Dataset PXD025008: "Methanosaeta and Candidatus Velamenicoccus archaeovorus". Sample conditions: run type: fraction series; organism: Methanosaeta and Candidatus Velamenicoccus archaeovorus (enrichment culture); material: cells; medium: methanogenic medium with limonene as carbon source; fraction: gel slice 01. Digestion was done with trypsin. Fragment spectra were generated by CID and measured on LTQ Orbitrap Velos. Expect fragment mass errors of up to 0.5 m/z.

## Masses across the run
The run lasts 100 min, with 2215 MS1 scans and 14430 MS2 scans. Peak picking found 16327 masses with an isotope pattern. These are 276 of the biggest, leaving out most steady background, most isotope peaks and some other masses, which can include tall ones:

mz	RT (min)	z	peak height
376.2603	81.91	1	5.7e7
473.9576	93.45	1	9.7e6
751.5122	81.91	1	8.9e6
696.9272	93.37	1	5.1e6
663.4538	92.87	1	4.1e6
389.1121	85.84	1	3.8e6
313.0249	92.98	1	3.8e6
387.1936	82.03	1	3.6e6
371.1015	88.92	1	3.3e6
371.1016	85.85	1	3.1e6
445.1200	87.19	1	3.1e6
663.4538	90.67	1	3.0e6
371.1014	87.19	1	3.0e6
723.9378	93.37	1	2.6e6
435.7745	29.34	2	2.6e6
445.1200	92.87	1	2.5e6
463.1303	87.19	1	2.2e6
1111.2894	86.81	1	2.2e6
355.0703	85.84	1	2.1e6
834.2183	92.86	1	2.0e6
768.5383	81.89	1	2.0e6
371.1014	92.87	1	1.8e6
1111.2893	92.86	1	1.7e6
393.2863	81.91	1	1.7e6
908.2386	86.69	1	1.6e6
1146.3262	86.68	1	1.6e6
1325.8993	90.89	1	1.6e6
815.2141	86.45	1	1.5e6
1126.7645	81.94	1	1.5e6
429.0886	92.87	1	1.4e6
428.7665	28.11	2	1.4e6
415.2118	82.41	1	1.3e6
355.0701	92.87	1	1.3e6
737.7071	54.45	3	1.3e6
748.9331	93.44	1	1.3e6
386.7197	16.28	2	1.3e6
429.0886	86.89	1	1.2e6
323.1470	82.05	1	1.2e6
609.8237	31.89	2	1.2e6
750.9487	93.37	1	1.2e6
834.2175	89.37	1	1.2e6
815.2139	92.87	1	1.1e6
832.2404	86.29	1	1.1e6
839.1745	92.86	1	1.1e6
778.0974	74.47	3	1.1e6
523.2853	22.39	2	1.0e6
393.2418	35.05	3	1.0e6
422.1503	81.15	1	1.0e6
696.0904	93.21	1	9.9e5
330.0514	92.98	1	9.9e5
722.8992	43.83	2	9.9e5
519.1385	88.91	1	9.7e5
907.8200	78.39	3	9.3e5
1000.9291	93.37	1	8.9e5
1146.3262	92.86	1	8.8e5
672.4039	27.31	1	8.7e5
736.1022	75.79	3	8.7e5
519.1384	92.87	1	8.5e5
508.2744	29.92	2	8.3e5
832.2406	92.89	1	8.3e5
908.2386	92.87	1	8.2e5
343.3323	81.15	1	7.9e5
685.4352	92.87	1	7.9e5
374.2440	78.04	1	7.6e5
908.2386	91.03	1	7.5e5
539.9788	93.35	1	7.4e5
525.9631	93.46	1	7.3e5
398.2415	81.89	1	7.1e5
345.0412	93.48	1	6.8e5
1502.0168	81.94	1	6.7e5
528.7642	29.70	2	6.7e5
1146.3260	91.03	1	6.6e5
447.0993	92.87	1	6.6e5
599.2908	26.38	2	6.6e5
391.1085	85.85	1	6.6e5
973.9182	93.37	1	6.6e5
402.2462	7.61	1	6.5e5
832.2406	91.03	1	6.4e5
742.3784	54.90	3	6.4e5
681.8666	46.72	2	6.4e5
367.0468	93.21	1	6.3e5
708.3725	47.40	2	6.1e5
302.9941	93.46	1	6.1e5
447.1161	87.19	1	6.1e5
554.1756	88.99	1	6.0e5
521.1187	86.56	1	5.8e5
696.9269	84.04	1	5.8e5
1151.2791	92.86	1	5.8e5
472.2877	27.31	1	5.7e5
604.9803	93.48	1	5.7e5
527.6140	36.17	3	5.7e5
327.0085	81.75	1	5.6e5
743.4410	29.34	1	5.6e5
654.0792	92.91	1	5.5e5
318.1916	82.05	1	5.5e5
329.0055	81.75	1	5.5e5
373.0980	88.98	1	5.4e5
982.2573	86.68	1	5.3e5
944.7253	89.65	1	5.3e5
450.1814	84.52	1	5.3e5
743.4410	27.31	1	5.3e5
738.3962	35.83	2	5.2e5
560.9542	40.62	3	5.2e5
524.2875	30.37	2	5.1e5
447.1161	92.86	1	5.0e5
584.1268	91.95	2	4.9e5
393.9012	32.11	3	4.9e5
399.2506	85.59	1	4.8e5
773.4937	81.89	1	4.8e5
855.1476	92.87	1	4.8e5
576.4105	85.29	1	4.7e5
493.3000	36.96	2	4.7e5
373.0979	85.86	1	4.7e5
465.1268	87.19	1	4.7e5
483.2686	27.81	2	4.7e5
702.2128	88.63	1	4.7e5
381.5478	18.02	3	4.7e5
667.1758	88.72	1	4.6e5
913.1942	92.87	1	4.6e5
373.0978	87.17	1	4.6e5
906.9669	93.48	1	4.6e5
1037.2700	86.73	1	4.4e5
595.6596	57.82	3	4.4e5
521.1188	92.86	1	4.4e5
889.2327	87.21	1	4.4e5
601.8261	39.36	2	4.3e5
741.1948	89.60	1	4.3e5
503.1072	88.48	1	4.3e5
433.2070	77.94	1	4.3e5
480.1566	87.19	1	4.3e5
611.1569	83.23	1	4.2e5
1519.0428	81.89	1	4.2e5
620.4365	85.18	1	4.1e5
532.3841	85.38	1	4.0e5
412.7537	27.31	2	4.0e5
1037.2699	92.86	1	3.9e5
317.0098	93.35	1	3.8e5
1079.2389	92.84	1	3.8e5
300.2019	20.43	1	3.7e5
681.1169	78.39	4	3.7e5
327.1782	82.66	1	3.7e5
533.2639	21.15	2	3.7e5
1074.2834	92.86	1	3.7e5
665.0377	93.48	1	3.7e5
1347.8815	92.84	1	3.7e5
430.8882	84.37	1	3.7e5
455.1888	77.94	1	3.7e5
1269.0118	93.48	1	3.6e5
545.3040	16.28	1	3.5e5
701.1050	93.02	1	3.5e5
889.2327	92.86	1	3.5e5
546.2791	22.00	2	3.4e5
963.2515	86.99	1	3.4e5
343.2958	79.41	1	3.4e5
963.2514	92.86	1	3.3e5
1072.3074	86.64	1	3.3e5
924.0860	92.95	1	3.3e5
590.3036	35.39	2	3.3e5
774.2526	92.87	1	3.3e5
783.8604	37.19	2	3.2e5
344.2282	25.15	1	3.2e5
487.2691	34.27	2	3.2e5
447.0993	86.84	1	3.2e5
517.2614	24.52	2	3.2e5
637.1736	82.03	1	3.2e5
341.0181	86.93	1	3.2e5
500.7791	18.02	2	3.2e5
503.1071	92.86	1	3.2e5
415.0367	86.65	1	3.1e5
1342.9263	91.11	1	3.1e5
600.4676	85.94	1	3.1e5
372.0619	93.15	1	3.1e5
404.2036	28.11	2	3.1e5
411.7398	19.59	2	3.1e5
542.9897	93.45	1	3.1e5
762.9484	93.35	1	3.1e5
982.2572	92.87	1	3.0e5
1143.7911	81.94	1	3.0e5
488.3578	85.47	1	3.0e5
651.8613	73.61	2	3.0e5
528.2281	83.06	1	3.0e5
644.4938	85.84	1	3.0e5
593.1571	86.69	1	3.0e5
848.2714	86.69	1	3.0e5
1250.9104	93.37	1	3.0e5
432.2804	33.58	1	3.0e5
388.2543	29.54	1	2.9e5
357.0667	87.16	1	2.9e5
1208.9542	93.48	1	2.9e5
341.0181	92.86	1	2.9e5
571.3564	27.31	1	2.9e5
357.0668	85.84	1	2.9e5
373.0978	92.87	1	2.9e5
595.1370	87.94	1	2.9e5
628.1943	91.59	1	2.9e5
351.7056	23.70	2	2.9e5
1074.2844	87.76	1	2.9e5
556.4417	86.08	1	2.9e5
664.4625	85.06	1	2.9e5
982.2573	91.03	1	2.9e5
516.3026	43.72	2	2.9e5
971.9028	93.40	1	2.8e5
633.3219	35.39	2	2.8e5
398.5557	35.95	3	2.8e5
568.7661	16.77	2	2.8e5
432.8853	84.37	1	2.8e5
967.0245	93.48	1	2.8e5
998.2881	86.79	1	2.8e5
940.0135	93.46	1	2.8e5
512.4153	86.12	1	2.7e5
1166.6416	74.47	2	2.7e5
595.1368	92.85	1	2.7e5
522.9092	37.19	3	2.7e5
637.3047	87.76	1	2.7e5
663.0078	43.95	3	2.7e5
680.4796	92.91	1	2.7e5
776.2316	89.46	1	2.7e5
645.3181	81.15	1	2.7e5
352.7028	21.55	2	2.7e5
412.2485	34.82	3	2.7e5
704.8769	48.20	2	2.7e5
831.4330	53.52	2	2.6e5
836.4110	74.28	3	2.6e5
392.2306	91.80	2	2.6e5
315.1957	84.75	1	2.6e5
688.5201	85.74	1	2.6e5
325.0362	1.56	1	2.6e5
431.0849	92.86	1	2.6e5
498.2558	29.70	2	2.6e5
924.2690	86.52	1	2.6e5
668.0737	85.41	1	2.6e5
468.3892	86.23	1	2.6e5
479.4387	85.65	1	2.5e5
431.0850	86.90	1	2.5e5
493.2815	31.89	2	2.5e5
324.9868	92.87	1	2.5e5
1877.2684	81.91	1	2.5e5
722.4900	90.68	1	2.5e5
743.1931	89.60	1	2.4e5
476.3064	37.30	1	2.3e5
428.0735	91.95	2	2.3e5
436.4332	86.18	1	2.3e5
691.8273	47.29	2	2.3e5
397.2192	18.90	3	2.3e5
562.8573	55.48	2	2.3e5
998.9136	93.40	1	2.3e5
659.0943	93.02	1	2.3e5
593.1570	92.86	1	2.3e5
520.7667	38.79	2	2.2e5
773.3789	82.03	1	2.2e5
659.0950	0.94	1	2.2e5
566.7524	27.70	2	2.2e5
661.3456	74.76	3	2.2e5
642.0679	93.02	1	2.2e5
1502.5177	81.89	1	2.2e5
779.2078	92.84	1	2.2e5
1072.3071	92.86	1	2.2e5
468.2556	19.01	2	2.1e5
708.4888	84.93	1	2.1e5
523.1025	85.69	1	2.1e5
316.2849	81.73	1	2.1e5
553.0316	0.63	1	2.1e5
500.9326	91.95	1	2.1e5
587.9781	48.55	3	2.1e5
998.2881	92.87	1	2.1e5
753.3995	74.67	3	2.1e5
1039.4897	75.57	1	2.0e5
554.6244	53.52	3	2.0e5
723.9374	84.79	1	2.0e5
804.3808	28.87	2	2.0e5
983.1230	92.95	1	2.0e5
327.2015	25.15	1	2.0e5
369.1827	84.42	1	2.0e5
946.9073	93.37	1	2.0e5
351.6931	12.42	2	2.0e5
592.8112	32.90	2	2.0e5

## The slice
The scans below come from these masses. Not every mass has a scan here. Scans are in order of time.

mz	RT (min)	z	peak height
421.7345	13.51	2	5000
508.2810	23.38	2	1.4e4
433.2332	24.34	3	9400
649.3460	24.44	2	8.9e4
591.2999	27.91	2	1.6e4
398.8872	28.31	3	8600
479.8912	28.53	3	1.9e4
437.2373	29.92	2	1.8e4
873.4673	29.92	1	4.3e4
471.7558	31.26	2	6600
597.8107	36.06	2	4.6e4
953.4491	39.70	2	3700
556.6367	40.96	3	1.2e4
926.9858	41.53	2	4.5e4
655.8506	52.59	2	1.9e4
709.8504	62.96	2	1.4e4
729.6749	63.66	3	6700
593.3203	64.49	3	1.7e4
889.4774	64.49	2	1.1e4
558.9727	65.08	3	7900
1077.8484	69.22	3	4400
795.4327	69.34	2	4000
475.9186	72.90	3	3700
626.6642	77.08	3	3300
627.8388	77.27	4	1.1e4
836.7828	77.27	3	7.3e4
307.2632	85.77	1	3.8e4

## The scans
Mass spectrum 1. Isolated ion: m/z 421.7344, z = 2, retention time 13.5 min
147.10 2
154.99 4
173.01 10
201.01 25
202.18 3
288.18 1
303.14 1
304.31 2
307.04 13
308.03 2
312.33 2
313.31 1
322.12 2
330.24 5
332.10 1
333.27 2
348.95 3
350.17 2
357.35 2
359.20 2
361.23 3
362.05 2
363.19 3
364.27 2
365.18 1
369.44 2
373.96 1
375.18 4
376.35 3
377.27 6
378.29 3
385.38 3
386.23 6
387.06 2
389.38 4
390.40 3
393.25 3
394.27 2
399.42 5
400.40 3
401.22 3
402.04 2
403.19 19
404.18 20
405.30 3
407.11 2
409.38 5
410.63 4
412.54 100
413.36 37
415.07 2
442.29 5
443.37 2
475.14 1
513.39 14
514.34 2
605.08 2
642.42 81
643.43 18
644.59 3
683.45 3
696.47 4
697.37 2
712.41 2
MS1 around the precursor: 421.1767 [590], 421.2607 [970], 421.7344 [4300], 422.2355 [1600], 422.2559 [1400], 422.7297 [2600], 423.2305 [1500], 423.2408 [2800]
Likeliest peptide: AEEAPVVK - 95%
Peaks accounted for: y1 at 147.10 | y4 at 442.29 | y5 at 513.39 | y6 at 642.42 | b2 at 201.01 | b3 at 330.24 | b4 at 401.22 | b7 at 696.47 | a2 at 173.01 | precursor-18(2+) at 412.54 | y4 13C at 443.37 | y5 13C at 514.34 | y6 13C at 643.43 | b7 13C at 697.37

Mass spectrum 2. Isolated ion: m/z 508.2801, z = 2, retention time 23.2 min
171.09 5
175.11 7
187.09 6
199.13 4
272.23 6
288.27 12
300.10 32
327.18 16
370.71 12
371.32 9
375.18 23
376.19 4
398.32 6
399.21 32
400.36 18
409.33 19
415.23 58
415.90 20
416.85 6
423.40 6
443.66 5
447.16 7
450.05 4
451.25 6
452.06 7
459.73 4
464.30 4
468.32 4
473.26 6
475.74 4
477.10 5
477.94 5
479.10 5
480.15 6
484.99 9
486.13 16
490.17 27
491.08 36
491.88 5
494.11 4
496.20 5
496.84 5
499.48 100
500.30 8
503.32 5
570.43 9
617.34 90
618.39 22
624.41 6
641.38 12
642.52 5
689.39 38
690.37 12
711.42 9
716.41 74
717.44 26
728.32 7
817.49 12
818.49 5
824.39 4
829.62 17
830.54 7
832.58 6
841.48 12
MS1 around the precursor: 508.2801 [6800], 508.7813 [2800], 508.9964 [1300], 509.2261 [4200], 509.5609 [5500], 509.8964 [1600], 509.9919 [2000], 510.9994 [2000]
Likeliest peptide: GEIVNQSLR - 99%
Peaks accounted for: y1 at 175.11 | y2 at 288.27 | y3 at 375.18 | y4 at 503.32 | y5 at 617.34 | y6 at 716.41 | y7 at 829.62 | y7(2+) at 415.23 | b2 at 187.09 | b3 at 300.10 | b4 at 399.21 | b6 at 641.38 | b7 at 728.32 | b8 at 841.48 | b5-17 at 496.20 | b7-17 at 711.42 | b8-17 at 824.39 | a3 at 272.23 | precursor-18(2+) at 499.48 | y3 13C at 376.19 | y5 13C at 618.39 | b6 13C at 642.52 | y6 13C at 717.44 | y7 13C at 830.54

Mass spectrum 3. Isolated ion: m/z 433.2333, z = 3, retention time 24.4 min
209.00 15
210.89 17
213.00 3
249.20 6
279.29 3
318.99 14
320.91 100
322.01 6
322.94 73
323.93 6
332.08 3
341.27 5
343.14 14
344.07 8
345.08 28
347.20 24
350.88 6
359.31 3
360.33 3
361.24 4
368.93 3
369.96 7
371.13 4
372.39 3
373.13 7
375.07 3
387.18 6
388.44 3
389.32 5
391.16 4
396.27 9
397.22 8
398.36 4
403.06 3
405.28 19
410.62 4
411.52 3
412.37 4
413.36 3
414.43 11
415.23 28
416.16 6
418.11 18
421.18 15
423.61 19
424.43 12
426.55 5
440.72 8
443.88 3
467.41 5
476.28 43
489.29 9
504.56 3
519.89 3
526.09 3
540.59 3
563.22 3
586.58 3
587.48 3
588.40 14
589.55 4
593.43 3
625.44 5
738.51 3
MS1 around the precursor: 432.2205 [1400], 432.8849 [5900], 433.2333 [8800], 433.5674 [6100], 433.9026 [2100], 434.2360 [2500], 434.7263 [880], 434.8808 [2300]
Likeliest peptide: QIVAPTAGAAAGDR - 99%
Peaks accounted for: y3 at 347.20 | y4 at 418.11 | y5 at 489.29 | y8(2+) at 345.08 | b4 at 412.37 | b8 at 738.51 | b9(2+) at 405.28 | b10(2+) at 440.72 | b11(2+) at 476.28 | b9-18(2+) at 396.27

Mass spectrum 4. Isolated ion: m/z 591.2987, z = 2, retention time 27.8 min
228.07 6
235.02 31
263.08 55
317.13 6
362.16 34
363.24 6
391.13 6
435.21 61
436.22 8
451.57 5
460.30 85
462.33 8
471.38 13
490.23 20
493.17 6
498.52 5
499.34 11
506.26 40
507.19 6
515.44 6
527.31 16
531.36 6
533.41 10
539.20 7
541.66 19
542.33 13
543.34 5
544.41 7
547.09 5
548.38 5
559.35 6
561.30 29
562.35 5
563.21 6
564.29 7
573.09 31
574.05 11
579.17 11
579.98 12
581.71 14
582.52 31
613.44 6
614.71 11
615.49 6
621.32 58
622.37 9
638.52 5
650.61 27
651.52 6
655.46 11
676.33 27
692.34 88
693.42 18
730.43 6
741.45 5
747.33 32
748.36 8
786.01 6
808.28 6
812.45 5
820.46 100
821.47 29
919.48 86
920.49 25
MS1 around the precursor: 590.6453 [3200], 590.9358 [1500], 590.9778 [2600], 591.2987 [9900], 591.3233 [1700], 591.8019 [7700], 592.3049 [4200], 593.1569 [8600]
Likeliest peptide: VYVQADAPYR - 99%
Peaks accounted for: y3 at 435.21 | y4 at 506.26 | y5 at 621.32 | y6 at 692.34 | y7 at 820.46 | y8 at 919.48 | y8(2+) at 460.30 | y9(2+) at 541.66 | b2 at 263.08 | b3 at 362.16 | b4 at 490.23 | b5 at 561.30 | b6 at 676.33 | b7 at 747.33 | b7-17 at 730.43 | a2 at 235.02 | a4 at 462.33 | precursor-18(2+) at 582.52 | b3 13C at 363.24 | y3 13C at 436.22 | y4 13C at 507.19 | b5 13C at 562.35 | y5 13C at 622.37 | y6 13C at 693.42 | b7 13C at 748.36 | y7 13C at 821.47 | y8 13C at 920.49

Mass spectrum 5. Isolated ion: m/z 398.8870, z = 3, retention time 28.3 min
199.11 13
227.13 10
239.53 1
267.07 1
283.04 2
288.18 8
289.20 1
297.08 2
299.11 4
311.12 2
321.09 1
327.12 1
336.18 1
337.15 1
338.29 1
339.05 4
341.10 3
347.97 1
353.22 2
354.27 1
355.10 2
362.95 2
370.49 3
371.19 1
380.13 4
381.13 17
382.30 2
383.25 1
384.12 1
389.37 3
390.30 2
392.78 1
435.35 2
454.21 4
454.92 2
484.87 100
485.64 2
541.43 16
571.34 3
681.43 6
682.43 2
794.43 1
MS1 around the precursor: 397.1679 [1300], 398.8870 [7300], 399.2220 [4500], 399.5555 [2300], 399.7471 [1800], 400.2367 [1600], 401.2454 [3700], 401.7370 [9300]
Likeliest peptide: IIVEHAEDIR - 99%
Peaks accounted for: y2 at 288.18 | y7(2+) at 435.35 | y8(2+) at 484.87 | y9(2+) at 541.43 | b2 at 227.13 | b8(2+) at 454.21 | a2 at 199.11

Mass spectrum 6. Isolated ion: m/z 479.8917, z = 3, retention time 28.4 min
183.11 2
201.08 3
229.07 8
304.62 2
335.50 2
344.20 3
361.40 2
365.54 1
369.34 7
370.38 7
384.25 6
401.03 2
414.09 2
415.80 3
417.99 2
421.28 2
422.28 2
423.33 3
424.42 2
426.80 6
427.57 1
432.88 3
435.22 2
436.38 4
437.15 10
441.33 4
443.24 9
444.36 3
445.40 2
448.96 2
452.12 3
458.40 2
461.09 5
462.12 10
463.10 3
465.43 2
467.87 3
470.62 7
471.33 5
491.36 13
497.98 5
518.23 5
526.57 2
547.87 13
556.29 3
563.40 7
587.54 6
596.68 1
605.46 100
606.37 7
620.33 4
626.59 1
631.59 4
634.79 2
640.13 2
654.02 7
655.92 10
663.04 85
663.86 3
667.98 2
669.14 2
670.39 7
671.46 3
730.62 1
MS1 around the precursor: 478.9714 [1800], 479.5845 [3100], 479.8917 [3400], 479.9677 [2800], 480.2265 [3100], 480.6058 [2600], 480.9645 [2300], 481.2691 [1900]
Likeliest peptide: IDDLEDEGYGRR - 98%
Peaks accounted for: y6(2+) at 369.34 | y7(2+) at 426.80 | y8(2+) at 491.36 | y9(2+) at 547.87 | y10(2+) at 605.46 | y11(2+) at 663.04 | b2 at 229.07 | b3 at 344.20 | a2 at 201.08

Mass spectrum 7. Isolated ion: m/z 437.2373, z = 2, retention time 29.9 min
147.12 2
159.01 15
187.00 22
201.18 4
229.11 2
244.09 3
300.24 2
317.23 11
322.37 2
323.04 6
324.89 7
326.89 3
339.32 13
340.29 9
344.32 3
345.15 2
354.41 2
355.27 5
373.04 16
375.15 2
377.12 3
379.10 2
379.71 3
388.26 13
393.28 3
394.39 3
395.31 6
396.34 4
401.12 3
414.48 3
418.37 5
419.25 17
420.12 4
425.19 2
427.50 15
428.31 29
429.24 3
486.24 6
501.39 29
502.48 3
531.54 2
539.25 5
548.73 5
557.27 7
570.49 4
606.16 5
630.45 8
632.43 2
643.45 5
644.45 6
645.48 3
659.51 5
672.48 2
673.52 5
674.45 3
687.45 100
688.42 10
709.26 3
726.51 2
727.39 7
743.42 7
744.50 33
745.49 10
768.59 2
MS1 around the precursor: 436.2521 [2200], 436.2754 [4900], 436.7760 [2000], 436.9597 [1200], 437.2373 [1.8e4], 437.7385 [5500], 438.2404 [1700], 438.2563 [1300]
Likeliest peptide: DAGEIAGLK - 99%
Peaks accounted for: y1 at 147.12 | y3 at 317.23 | y4 at 388.26 | y5 at 501.39 | y6 at 630.45 | y7 at 687.45 | b2 at 187.00 | b3 at 244.09 | b4 at 373.04 | b5 at 486.24 | b6 at 557.27 | b8 at 727.39 | y3-17 at 300.24 | b6-18 at 539.25 | a2 at 159.01 | precursor-18(2+) at 428.31 | y5 13C at 502.48 | y7 13C at 688.42

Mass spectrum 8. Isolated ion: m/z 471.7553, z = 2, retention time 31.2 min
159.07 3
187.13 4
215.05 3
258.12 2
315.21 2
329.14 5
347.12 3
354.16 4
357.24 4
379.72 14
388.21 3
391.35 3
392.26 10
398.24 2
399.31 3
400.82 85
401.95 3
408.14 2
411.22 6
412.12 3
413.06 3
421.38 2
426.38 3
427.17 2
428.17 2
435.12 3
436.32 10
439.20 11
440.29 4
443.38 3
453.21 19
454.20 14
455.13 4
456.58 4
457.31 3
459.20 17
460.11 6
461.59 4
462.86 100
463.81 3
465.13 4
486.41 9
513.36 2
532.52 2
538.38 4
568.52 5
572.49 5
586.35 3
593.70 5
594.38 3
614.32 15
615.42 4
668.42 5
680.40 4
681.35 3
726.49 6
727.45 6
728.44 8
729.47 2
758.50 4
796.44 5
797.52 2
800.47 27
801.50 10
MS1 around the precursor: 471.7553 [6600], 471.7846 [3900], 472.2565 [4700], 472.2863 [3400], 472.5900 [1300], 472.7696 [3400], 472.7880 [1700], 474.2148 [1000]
Likeliest peptide: AAWQEPLK - 99%
Peaks accounted for: y3 at 357.24 | y4 at 486.41 | y5 at 614.32 | y6 at 800.47 | y6(2+) at 400.82 | y7(2+) at 436.32 | b3 at 329.14 | b4 at 457.31 | b5 at 586.35 | b7 at 796.44 | b4-18 at 439.20 | precursor-18(2+) at 462.86 | W immonium at 159.07 | y5 13C at 615.42 | b7 13C at 797.52 | y6 13C at 801.50

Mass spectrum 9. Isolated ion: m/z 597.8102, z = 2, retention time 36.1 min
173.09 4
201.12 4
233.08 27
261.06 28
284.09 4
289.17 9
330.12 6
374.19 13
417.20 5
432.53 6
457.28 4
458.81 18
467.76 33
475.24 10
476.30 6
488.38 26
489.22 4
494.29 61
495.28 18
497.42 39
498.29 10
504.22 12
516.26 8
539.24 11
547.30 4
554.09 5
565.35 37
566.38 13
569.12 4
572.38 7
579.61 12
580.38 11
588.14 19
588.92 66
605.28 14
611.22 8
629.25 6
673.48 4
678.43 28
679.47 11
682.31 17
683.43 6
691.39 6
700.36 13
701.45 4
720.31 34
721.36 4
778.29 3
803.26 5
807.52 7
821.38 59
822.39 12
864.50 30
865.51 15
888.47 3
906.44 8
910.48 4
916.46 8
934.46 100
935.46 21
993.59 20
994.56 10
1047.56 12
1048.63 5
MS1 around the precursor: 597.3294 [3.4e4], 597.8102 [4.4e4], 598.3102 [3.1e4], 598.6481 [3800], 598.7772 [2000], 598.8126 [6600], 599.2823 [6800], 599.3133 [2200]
Likeliest peptide: FILTDTSQGGR - 99%
Peaks accounted for: y3 at 289.17 | y4 at 417.20 | y5 at 504.22 | y6 at 605.28 | y7 at 720.31 | y8 at 821.38 | y9 at 934.46 | y9(2+) at 467.76 | y10 at 1047.56 | b2 at 261.06 | b3 at 374.19 | b4 at 475.24 | b6 at 691.39 | b7 at 778.29 | b8 at 906.44 | y8-18 at 803.26 | y9-18 at 916.46 | b4-18 at 457.28 | b5-18 at 572.38 | b6-18 at 673.48 | b8-18 at 888.47 | a2 at 233.08 | precursor-18(2+) at 588.92 | y7 13C at 721.36 | y8 13C at 822.39 | y9 13C at 935.46 | y10 13C at 1048.63

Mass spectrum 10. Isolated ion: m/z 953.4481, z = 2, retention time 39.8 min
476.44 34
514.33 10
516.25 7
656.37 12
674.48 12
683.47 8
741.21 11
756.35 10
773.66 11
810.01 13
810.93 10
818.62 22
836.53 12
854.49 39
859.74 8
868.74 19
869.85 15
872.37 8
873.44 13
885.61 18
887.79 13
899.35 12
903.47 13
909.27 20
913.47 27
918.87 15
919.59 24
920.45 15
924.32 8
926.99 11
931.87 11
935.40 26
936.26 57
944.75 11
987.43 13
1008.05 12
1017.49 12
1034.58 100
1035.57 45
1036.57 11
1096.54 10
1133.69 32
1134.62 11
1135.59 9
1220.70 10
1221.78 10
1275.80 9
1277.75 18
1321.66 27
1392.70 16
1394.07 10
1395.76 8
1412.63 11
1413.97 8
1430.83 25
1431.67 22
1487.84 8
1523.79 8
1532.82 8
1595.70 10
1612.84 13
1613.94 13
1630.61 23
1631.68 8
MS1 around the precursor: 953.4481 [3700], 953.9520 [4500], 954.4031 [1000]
Likeliest peptide: AVVDEDGSVDTDNITVEK - 99%
Peaks accounted for: y4 at 476.44 | y7 at 818.62 | y8 at 919.59 | y9 at 1034.58 | y10 at 1133.69 | y11 at 1220.70 | y12 at 1277.75 | y13 at 1392.70 | y16(2+) at 868.74 | b5 at 514.33 | b8 at 773.66 | b9 at 872.37 | b10 at 987.43 | b14 at 1430.83 | y9-17 at 1017.49 | b9-18 at 854.49 | b14-18 at 1412.63 | b14-17 at 1413.97 | b16-18 at 1612.84 | precursor-18(2+) at 944.75 | y8 13C at 920.45 | y9 13C at 1035.57 | y10 13C at 1134.62 | y11 13C at 1221.78 | b14 13C at 1431.67 | b16-18 13C at 1613.94

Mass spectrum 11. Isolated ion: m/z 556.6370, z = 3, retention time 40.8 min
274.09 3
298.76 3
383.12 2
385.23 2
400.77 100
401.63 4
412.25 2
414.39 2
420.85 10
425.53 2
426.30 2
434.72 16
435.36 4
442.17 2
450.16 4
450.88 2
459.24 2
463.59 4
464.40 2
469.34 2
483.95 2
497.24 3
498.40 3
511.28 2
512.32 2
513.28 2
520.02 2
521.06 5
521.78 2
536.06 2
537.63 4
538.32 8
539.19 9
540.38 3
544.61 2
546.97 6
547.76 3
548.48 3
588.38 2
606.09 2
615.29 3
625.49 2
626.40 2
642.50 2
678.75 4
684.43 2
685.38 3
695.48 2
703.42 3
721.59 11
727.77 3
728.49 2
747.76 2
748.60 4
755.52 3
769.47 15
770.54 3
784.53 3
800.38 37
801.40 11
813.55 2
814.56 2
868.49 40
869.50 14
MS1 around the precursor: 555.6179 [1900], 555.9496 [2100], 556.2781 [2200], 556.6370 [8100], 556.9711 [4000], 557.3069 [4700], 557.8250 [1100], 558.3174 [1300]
Likeliest peptide: LLGKEDIVPDEANVR - 99%
Peaks accounted for: y2 at 274.09 | y4 at 459.24 | y5 at 588.38 | y6 at 703.42 | y7 at 800.38 | y7(2+) at 400.77 | y13(2+) at 721.59 | b4 at 412.25 | b7 at 769.47 | b8 at 868.49 | b8(2+) at 434.72 | y6-18 at 685.38 | b7 13C at 770.54 | y7 13C at 801.40 | b8 13C at 869.50

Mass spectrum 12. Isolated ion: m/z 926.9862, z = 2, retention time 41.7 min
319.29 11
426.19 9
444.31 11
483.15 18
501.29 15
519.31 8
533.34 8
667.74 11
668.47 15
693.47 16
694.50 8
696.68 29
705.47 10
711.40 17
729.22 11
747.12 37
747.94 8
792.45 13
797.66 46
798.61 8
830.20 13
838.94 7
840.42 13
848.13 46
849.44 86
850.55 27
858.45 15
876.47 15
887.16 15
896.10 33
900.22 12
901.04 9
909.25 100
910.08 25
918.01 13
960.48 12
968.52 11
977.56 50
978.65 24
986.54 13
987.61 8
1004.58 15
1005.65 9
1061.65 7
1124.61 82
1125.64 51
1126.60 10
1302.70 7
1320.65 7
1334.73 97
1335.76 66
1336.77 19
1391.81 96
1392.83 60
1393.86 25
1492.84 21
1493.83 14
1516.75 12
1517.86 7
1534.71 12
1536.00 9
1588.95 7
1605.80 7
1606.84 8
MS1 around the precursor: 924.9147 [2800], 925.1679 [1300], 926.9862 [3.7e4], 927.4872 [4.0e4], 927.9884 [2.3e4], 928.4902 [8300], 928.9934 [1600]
Likeliest peptide: no confident match

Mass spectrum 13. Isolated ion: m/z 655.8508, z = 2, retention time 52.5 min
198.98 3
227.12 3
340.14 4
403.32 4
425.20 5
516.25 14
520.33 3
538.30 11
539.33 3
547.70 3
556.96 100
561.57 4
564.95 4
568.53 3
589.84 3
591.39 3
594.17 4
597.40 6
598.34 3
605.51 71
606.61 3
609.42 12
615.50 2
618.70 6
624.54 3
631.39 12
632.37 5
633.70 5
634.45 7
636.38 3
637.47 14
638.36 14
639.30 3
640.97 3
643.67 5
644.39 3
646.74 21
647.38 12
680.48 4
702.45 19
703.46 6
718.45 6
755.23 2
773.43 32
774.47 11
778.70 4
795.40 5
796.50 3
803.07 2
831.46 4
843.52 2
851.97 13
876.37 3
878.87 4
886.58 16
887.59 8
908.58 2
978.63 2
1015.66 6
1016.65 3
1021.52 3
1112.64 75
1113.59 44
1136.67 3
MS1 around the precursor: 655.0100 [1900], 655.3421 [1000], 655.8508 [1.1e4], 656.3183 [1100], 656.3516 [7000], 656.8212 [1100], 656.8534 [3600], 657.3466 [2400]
Likeliest peptide: TPPELAADLIDR - 99%
Peaks accounted for: y3 at 403.32 | y4 at 516.25 | y5 at 631.39 | y6 at 702.45 | y7 at 773.43 | y8 at 886.58 | y9 at 1015.66 | y10 at 1112.64 | y10(2+) at 556.96 | y11(2+) at 605.51 | b4 at 425.20 | b5 at 538.30 | b6 at 609.42 | b7 at 680.48 | b8 at 795.40 | b9 at 908.58 | b10 at 1021.52 | b11 at 1136.67 | b5-18 at 520.33 | b6-18 at 591.39 | precursor-18(2+) at 646.74 | b5 13C at 539.33 | y5 13C at 632.37 | y6 13C at 703.46 | y7 13C at 774.47 | b8 13C at 796.50 | y8 13C at 887.59 | y9 13C at 1016.65 | y10 13C at 1113.59

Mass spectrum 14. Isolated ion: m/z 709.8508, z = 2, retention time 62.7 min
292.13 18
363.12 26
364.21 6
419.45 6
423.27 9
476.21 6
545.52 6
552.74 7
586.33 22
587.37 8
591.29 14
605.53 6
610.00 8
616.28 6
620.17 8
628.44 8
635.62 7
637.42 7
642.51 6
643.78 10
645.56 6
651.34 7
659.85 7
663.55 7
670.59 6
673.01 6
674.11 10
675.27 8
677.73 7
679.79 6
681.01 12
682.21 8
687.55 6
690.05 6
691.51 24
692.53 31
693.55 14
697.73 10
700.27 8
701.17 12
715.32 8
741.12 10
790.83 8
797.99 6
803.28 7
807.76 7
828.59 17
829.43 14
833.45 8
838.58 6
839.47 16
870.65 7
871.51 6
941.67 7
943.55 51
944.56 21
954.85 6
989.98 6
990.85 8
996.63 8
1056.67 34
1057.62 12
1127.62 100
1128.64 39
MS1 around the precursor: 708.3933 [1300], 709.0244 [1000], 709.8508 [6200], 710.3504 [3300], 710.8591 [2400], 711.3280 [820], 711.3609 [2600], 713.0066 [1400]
Likeliest peptide: YQALDLEYFTR - 99%
Peaks accounted for: y3 at 423.27 | y4 at 586.33 | y5 at 715.32 | y6 at 828.59 | y7 at 943.55 | y8 at 1056.67 | y9 at 1127.62 | y10(2+) at 628.44 | b2 at 292.13 | b3 at 363.12 | b4 at 476.21 | b5 at 591.29 | b7 at 833.45 | b8 at 996.63 | precursor-18(2+) at 701.17 | b3 13C at 364.21 | y4 13C at 587.37 | y7 13C at 944.56 | y8 13C at 1057.62 | y9 13C at 1128.64

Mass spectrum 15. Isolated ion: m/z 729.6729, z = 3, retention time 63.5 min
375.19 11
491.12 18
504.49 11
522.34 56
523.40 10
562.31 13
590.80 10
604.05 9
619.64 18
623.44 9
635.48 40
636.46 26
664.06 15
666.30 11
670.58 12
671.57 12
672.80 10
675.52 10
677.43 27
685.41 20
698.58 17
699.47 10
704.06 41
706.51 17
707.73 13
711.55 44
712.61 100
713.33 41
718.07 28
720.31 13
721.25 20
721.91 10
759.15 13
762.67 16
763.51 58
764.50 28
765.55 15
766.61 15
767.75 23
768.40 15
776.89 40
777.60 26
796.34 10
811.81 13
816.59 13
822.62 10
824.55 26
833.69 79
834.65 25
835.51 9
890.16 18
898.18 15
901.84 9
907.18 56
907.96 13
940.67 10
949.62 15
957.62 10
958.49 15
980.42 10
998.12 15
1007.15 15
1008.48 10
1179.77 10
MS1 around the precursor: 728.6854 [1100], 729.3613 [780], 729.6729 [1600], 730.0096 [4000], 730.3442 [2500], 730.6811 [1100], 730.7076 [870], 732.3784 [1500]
Likeliest peptide: DGLHSSPAGWDDDAGALFTVR - 99%
Peaks accounted for: y3 at 375.19 | y4 at 522.34 | y5 at 635.48 | y6 at 706.51 | y7 at 763.51 | y9 at 949.62 | y11 at 1179.77 | b10 at 1008.48 | b11(2+) at 562.31 | b13(2+) at 677.43 | b16(2+) at 776.89 | b17(2+) at 833.69 | b18(2+) at 907.18 | b19(2+) at 957.62 | b20(2+) at 1007.15 | y8-18 at 816.59 | b14-18(2+) at 704.06 | b17-18(2+) at 824.55 | b20-18(2+) at 998.12 | y4 13C at 523.40 | y7 13C at 764.50

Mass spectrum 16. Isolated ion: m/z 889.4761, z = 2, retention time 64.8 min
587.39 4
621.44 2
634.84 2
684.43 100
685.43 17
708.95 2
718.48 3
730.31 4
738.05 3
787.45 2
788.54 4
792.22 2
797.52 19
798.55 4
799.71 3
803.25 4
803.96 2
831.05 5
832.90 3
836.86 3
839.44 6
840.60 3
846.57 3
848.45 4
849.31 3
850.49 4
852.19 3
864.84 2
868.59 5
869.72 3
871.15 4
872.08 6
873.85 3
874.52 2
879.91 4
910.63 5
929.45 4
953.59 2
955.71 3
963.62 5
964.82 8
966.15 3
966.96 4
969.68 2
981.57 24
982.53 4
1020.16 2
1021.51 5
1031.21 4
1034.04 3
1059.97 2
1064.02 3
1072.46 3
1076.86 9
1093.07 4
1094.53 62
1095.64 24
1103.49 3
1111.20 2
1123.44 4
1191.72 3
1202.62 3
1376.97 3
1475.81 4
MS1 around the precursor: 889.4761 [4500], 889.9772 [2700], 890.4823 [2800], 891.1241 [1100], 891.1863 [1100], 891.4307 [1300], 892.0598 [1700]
Likeliest peptide: SFIVEYELIPGQVQR - 99%
Peaks accounted for: y5 at 587.39 | y6 at 684.43 | y7 at 797.52 | y8 at 910.63 | y10 at 1202.62 | b7 at 868.59 | b8 at 981.57 | b9 at 1094.53 | b10 at 1191.72 | b13 at 1475.81 | b7-18 at 850.49 | b8-18 at 963.62 | a8 at 953.59 | y6 13C at 685.43 | y7 13C at 798.55 | b7 13C at 869.72 | b8 13C at 982.53 | b9 13C at 1095.64

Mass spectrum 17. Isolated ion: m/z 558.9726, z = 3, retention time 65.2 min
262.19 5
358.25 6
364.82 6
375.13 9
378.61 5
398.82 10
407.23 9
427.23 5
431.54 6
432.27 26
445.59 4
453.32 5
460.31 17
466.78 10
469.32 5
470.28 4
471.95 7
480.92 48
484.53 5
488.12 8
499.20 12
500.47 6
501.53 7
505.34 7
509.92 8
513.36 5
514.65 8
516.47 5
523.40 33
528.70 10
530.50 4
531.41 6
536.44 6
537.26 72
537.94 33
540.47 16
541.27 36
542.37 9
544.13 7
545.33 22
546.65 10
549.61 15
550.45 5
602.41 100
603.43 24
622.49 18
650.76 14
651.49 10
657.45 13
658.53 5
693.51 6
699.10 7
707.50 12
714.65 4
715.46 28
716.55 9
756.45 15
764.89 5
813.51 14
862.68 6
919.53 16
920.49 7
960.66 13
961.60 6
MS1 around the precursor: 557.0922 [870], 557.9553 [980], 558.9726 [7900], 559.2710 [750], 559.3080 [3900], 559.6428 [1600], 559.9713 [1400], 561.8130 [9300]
Likeliest peptide: NDKGELVGFLGIGIDK - 99%
Peaks accounted for: y2 at 262.19 | y3 at 375.13 | y4 at 432.27 | y5 at 545.33 | y6 at 602.41 | y7 at 715.46 | y8 at 862.68 | y9 at 919.53 | y9(2+) at 460.31 | y10(2+) at 509.92 | b6 at 657.45 | b7 at 756.45 | b8 at 813.51 | b8(2+) at 407.23 | b9 at 960.66 | b9(2+) at 480.92 | b10(2+) at 537.26 | b14(2+) at 707.50 | b15(2+) at 764.89 | y6 13C at 603.43 | b6 13C at 658.53 | y7 13C at 716.55 | y9 13C at 920.49 | b9 13C at 961.60

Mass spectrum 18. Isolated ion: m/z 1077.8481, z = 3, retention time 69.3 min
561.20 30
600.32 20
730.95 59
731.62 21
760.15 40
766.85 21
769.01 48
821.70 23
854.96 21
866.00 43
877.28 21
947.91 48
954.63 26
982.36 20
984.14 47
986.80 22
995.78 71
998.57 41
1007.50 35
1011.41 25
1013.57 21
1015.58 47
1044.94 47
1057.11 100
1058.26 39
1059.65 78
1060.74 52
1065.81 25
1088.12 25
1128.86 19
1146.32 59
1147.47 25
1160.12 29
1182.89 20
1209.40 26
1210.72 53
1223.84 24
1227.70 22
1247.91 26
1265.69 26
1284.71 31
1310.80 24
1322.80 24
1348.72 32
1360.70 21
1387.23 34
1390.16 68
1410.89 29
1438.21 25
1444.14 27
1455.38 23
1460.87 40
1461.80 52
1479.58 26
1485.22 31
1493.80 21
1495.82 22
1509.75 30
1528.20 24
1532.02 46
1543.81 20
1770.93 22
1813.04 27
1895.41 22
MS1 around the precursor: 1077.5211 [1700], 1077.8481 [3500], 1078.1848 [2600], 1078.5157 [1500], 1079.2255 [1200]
Likeliest peptide: AVAGM(+15.99)GQEGALTYLTGYAPSDQMEVLSGAAQK isolated at M+1 - 55%
Peaks accounted for: y6 at 561.20 | y14 at 1460.87 | y14(2+) at 730.95 | y15 at 1532.02 | b13 at 1265.69 | b16(2+) at 769.01 | b18 at 1770.93 | b14-18 at 1360.70 | b15-18 at 1461.80 | b16-18(2+) or b8 at 760.15

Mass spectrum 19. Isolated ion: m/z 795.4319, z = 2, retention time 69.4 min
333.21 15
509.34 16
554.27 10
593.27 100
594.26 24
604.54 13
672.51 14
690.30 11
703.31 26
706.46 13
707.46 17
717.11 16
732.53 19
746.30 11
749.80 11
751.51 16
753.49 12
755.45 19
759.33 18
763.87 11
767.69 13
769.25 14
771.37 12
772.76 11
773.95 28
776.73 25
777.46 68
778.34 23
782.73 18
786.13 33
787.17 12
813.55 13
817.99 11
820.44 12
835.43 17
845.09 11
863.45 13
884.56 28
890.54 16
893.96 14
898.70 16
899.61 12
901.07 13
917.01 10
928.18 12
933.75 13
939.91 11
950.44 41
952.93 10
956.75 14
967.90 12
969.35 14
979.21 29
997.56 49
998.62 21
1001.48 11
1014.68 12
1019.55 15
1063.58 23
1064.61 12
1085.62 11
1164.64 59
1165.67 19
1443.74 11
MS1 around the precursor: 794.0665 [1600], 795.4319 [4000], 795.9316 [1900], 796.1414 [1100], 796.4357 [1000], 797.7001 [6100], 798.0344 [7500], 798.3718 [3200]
Likeliest peptide: LAAGLTLDEIPYWK - 99%
Peaks accounted for: y2 at 333.21 | y4 at 593.27 | y5 at 706.46 | y6 at 835.43 | y7 at 950.44 | y8 at 1063.58 | y9 at 1164.64 | b8 at 755.45 | b9 at 884.56 | b10 at 997.56 | b13 at 1443.74 | b6-18 at 509.34 | precursor-18(2+) at 786.13 | y4 13C at 594.26 | b10 13C at 998.62 | y8 13C at 1064.61 | y9 13C at 1165.67

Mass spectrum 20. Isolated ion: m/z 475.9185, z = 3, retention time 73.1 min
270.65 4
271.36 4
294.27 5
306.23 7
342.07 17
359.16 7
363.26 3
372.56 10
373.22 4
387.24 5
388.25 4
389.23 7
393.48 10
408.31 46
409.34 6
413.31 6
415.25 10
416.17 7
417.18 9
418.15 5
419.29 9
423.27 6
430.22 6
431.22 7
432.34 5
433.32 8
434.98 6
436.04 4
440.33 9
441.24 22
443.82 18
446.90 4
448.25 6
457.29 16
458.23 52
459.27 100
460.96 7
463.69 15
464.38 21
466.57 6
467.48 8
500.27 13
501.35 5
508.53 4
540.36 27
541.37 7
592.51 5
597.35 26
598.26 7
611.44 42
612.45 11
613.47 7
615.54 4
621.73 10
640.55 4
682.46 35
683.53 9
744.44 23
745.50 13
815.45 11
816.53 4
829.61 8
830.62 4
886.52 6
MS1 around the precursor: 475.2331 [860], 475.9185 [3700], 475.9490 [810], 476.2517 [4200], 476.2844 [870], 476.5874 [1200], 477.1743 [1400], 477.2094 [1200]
Likeliest peptide: LAEDAPFAAFVFK - 99%
Peaks accounted for: y2 at 294.27 | y4 at 540.36 | y5 at 611.44 | y6 at 682.46 | y6(2+) at 342.07 | y7 at 829.61 | y7(2+) at 415.25 | y8(2+) at 463.69 | y11(2+) at 621.73 | b5 at 500.27 | b6 at 597.35 | b7 at 744.44 | b8 at 815.45 | b8(2+) at 408.31 | b9 at 886.52 | b9(2+) at 443.82 | b5 13C at 501.35 | y4 13C at 541.37 | b6 13C at 598.26 | y5 13C at 612.45 | y6 13C at 683.53 | b7 13C at 745.50 | b8 13C at 816.53 | y7 13C at 830.62

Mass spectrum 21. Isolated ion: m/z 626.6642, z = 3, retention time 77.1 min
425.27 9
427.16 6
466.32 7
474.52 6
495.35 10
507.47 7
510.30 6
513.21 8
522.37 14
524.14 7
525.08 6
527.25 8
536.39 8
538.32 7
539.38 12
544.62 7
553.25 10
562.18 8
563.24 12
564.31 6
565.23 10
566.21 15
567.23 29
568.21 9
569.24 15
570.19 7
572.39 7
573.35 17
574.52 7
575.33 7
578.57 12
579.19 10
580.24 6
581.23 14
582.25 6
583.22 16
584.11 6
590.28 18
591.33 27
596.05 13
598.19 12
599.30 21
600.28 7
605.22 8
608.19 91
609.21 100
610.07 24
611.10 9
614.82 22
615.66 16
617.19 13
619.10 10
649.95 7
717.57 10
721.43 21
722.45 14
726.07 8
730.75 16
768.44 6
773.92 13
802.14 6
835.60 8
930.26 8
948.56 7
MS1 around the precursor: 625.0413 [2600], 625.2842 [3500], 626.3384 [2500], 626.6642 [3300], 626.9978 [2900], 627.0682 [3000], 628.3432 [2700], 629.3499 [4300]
Likeliest peptide: not identified

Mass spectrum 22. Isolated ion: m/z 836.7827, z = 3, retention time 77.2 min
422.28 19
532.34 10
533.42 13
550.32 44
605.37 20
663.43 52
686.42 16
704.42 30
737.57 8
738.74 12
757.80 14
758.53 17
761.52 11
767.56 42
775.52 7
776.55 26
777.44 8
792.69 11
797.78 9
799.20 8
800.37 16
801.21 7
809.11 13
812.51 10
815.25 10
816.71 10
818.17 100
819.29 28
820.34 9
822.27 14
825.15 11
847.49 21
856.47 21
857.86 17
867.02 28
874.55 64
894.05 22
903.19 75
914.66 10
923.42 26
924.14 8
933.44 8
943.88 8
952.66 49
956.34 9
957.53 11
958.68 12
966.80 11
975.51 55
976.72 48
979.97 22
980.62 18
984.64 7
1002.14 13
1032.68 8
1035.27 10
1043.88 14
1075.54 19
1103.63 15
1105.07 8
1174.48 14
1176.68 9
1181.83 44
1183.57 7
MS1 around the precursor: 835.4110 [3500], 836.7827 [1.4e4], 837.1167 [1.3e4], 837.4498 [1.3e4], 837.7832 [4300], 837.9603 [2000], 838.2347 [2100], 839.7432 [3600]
Likeliest peptide: AASEFVVGLTGAASATVEALIQQFK - 99%
Peaks accounted for: y3 at 422.28 | y4 at 550.32 | y5 at 663.43 | y6 at 776.55 | y7 at 847.49 | y10 at 1176.68 | y15(2+) at 767.56 | y16(2+) at 818.17 | y18(2+) at 903.19 | y19(2+) at 952.66 | y20(2+) at 1002.14 | y23(2+) at 1183.57 | b6 at 605.37 | b7 at 704.42 | b8 at 761.52 | b10 at 975.51 | b11 at 1032.68 | b12 at 1103.63 | b19(2+) at 867.02 | b24(2+) at 1181.83 | y4-18 at 532.34 | b7-18 at 686.42 | b9-18 at 856.47 | b10-18 at 957.53 | b20-18(2+) at 914.66 | b22-18(2+) at 1035.27 | b9 or y17(2+) at 874.55 | y9 or y21(2+) at 1075.54 | y6 13C at 777.44

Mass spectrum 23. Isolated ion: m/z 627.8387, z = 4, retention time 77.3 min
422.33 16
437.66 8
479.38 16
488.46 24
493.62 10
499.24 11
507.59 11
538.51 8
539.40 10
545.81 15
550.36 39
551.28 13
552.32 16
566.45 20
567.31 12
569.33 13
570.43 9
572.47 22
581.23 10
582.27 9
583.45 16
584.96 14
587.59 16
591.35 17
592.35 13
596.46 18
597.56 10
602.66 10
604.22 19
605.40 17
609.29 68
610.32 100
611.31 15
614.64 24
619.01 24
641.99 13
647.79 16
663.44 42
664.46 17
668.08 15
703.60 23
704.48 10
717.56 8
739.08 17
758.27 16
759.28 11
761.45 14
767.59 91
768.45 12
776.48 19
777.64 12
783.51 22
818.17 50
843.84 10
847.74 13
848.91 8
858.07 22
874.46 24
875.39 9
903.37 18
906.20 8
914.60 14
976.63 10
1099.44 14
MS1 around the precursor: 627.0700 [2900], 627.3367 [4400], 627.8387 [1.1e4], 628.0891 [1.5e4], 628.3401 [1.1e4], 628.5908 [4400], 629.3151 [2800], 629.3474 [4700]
Same neutral mass as scan 22, in a different charge state and at about the same time. The peaks in common include scan 22's b8, y3, y4, y5, y6, y15(2+) and y16(2+).
Likeliest peptide: AASEFVVGLTGAASATVEALIQQFK - 99%
Peaks accounted for: y3 at 422.33 | y4 at 550.36 | y5 at 663.44 | y6 at 776.48 | y8 at 976.63 | y12(2+) at 668.08 | y13(2+) at 703.60 | y14(2+) at 739.08 | y15(2+) at 767.59 | y16(2+) at 818.17 | b8 at 761.45 | b12(2+) at 552.32 | b16(2+) at 717.56 | b9 or y17(2+) at 874.46 | y4 13C at 551.28 | y5 13C at 664.46

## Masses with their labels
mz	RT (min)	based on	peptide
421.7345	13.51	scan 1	AEEAPVVK
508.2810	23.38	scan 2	GEIVNQSLR
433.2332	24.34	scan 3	QIVAPTAGAAAGDR
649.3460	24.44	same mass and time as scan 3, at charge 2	QIVAPTAGAAAGDR
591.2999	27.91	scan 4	VYVQADAPYR
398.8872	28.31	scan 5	IIVEHAEDIR
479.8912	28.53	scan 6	IDDLEDEGYGRR
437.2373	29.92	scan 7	DAGEIAGLK
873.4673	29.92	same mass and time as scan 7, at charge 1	DAGEIAGLK
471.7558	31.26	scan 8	AAWQEPLK
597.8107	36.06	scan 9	FILTDTSQGGR
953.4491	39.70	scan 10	AVVDEDGSVDTDNITVEK
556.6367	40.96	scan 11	LLGKEDIVPDEANVR
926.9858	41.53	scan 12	no label
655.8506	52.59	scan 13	TPPELAADLIDR
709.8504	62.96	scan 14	YQALDLEYFTR
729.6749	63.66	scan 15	DGLHSSPAGWDDDAGALFTVR
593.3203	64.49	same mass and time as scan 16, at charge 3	SFIVEYELIPGQVQR
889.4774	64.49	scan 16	SFIVEYELIPGQVQR
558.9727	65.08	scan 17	NDKGELVGFLGIGIDK
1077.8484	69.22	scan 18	AVAGM(+15.99)GQEGALTYLTGYAPSDQMEVLSGAAQK isolated at M+1 (uncertain)
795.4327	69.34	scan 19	LAAGLTLDEIPYWK
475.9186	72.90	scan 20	LAEDAPFAAFVFK
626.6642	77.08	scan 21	no label
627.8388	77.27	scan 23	AASEFVVGLTGAASATVEALIQQFK
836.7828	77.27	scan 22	AASEFVVGLTGAASATVEALIQQFK
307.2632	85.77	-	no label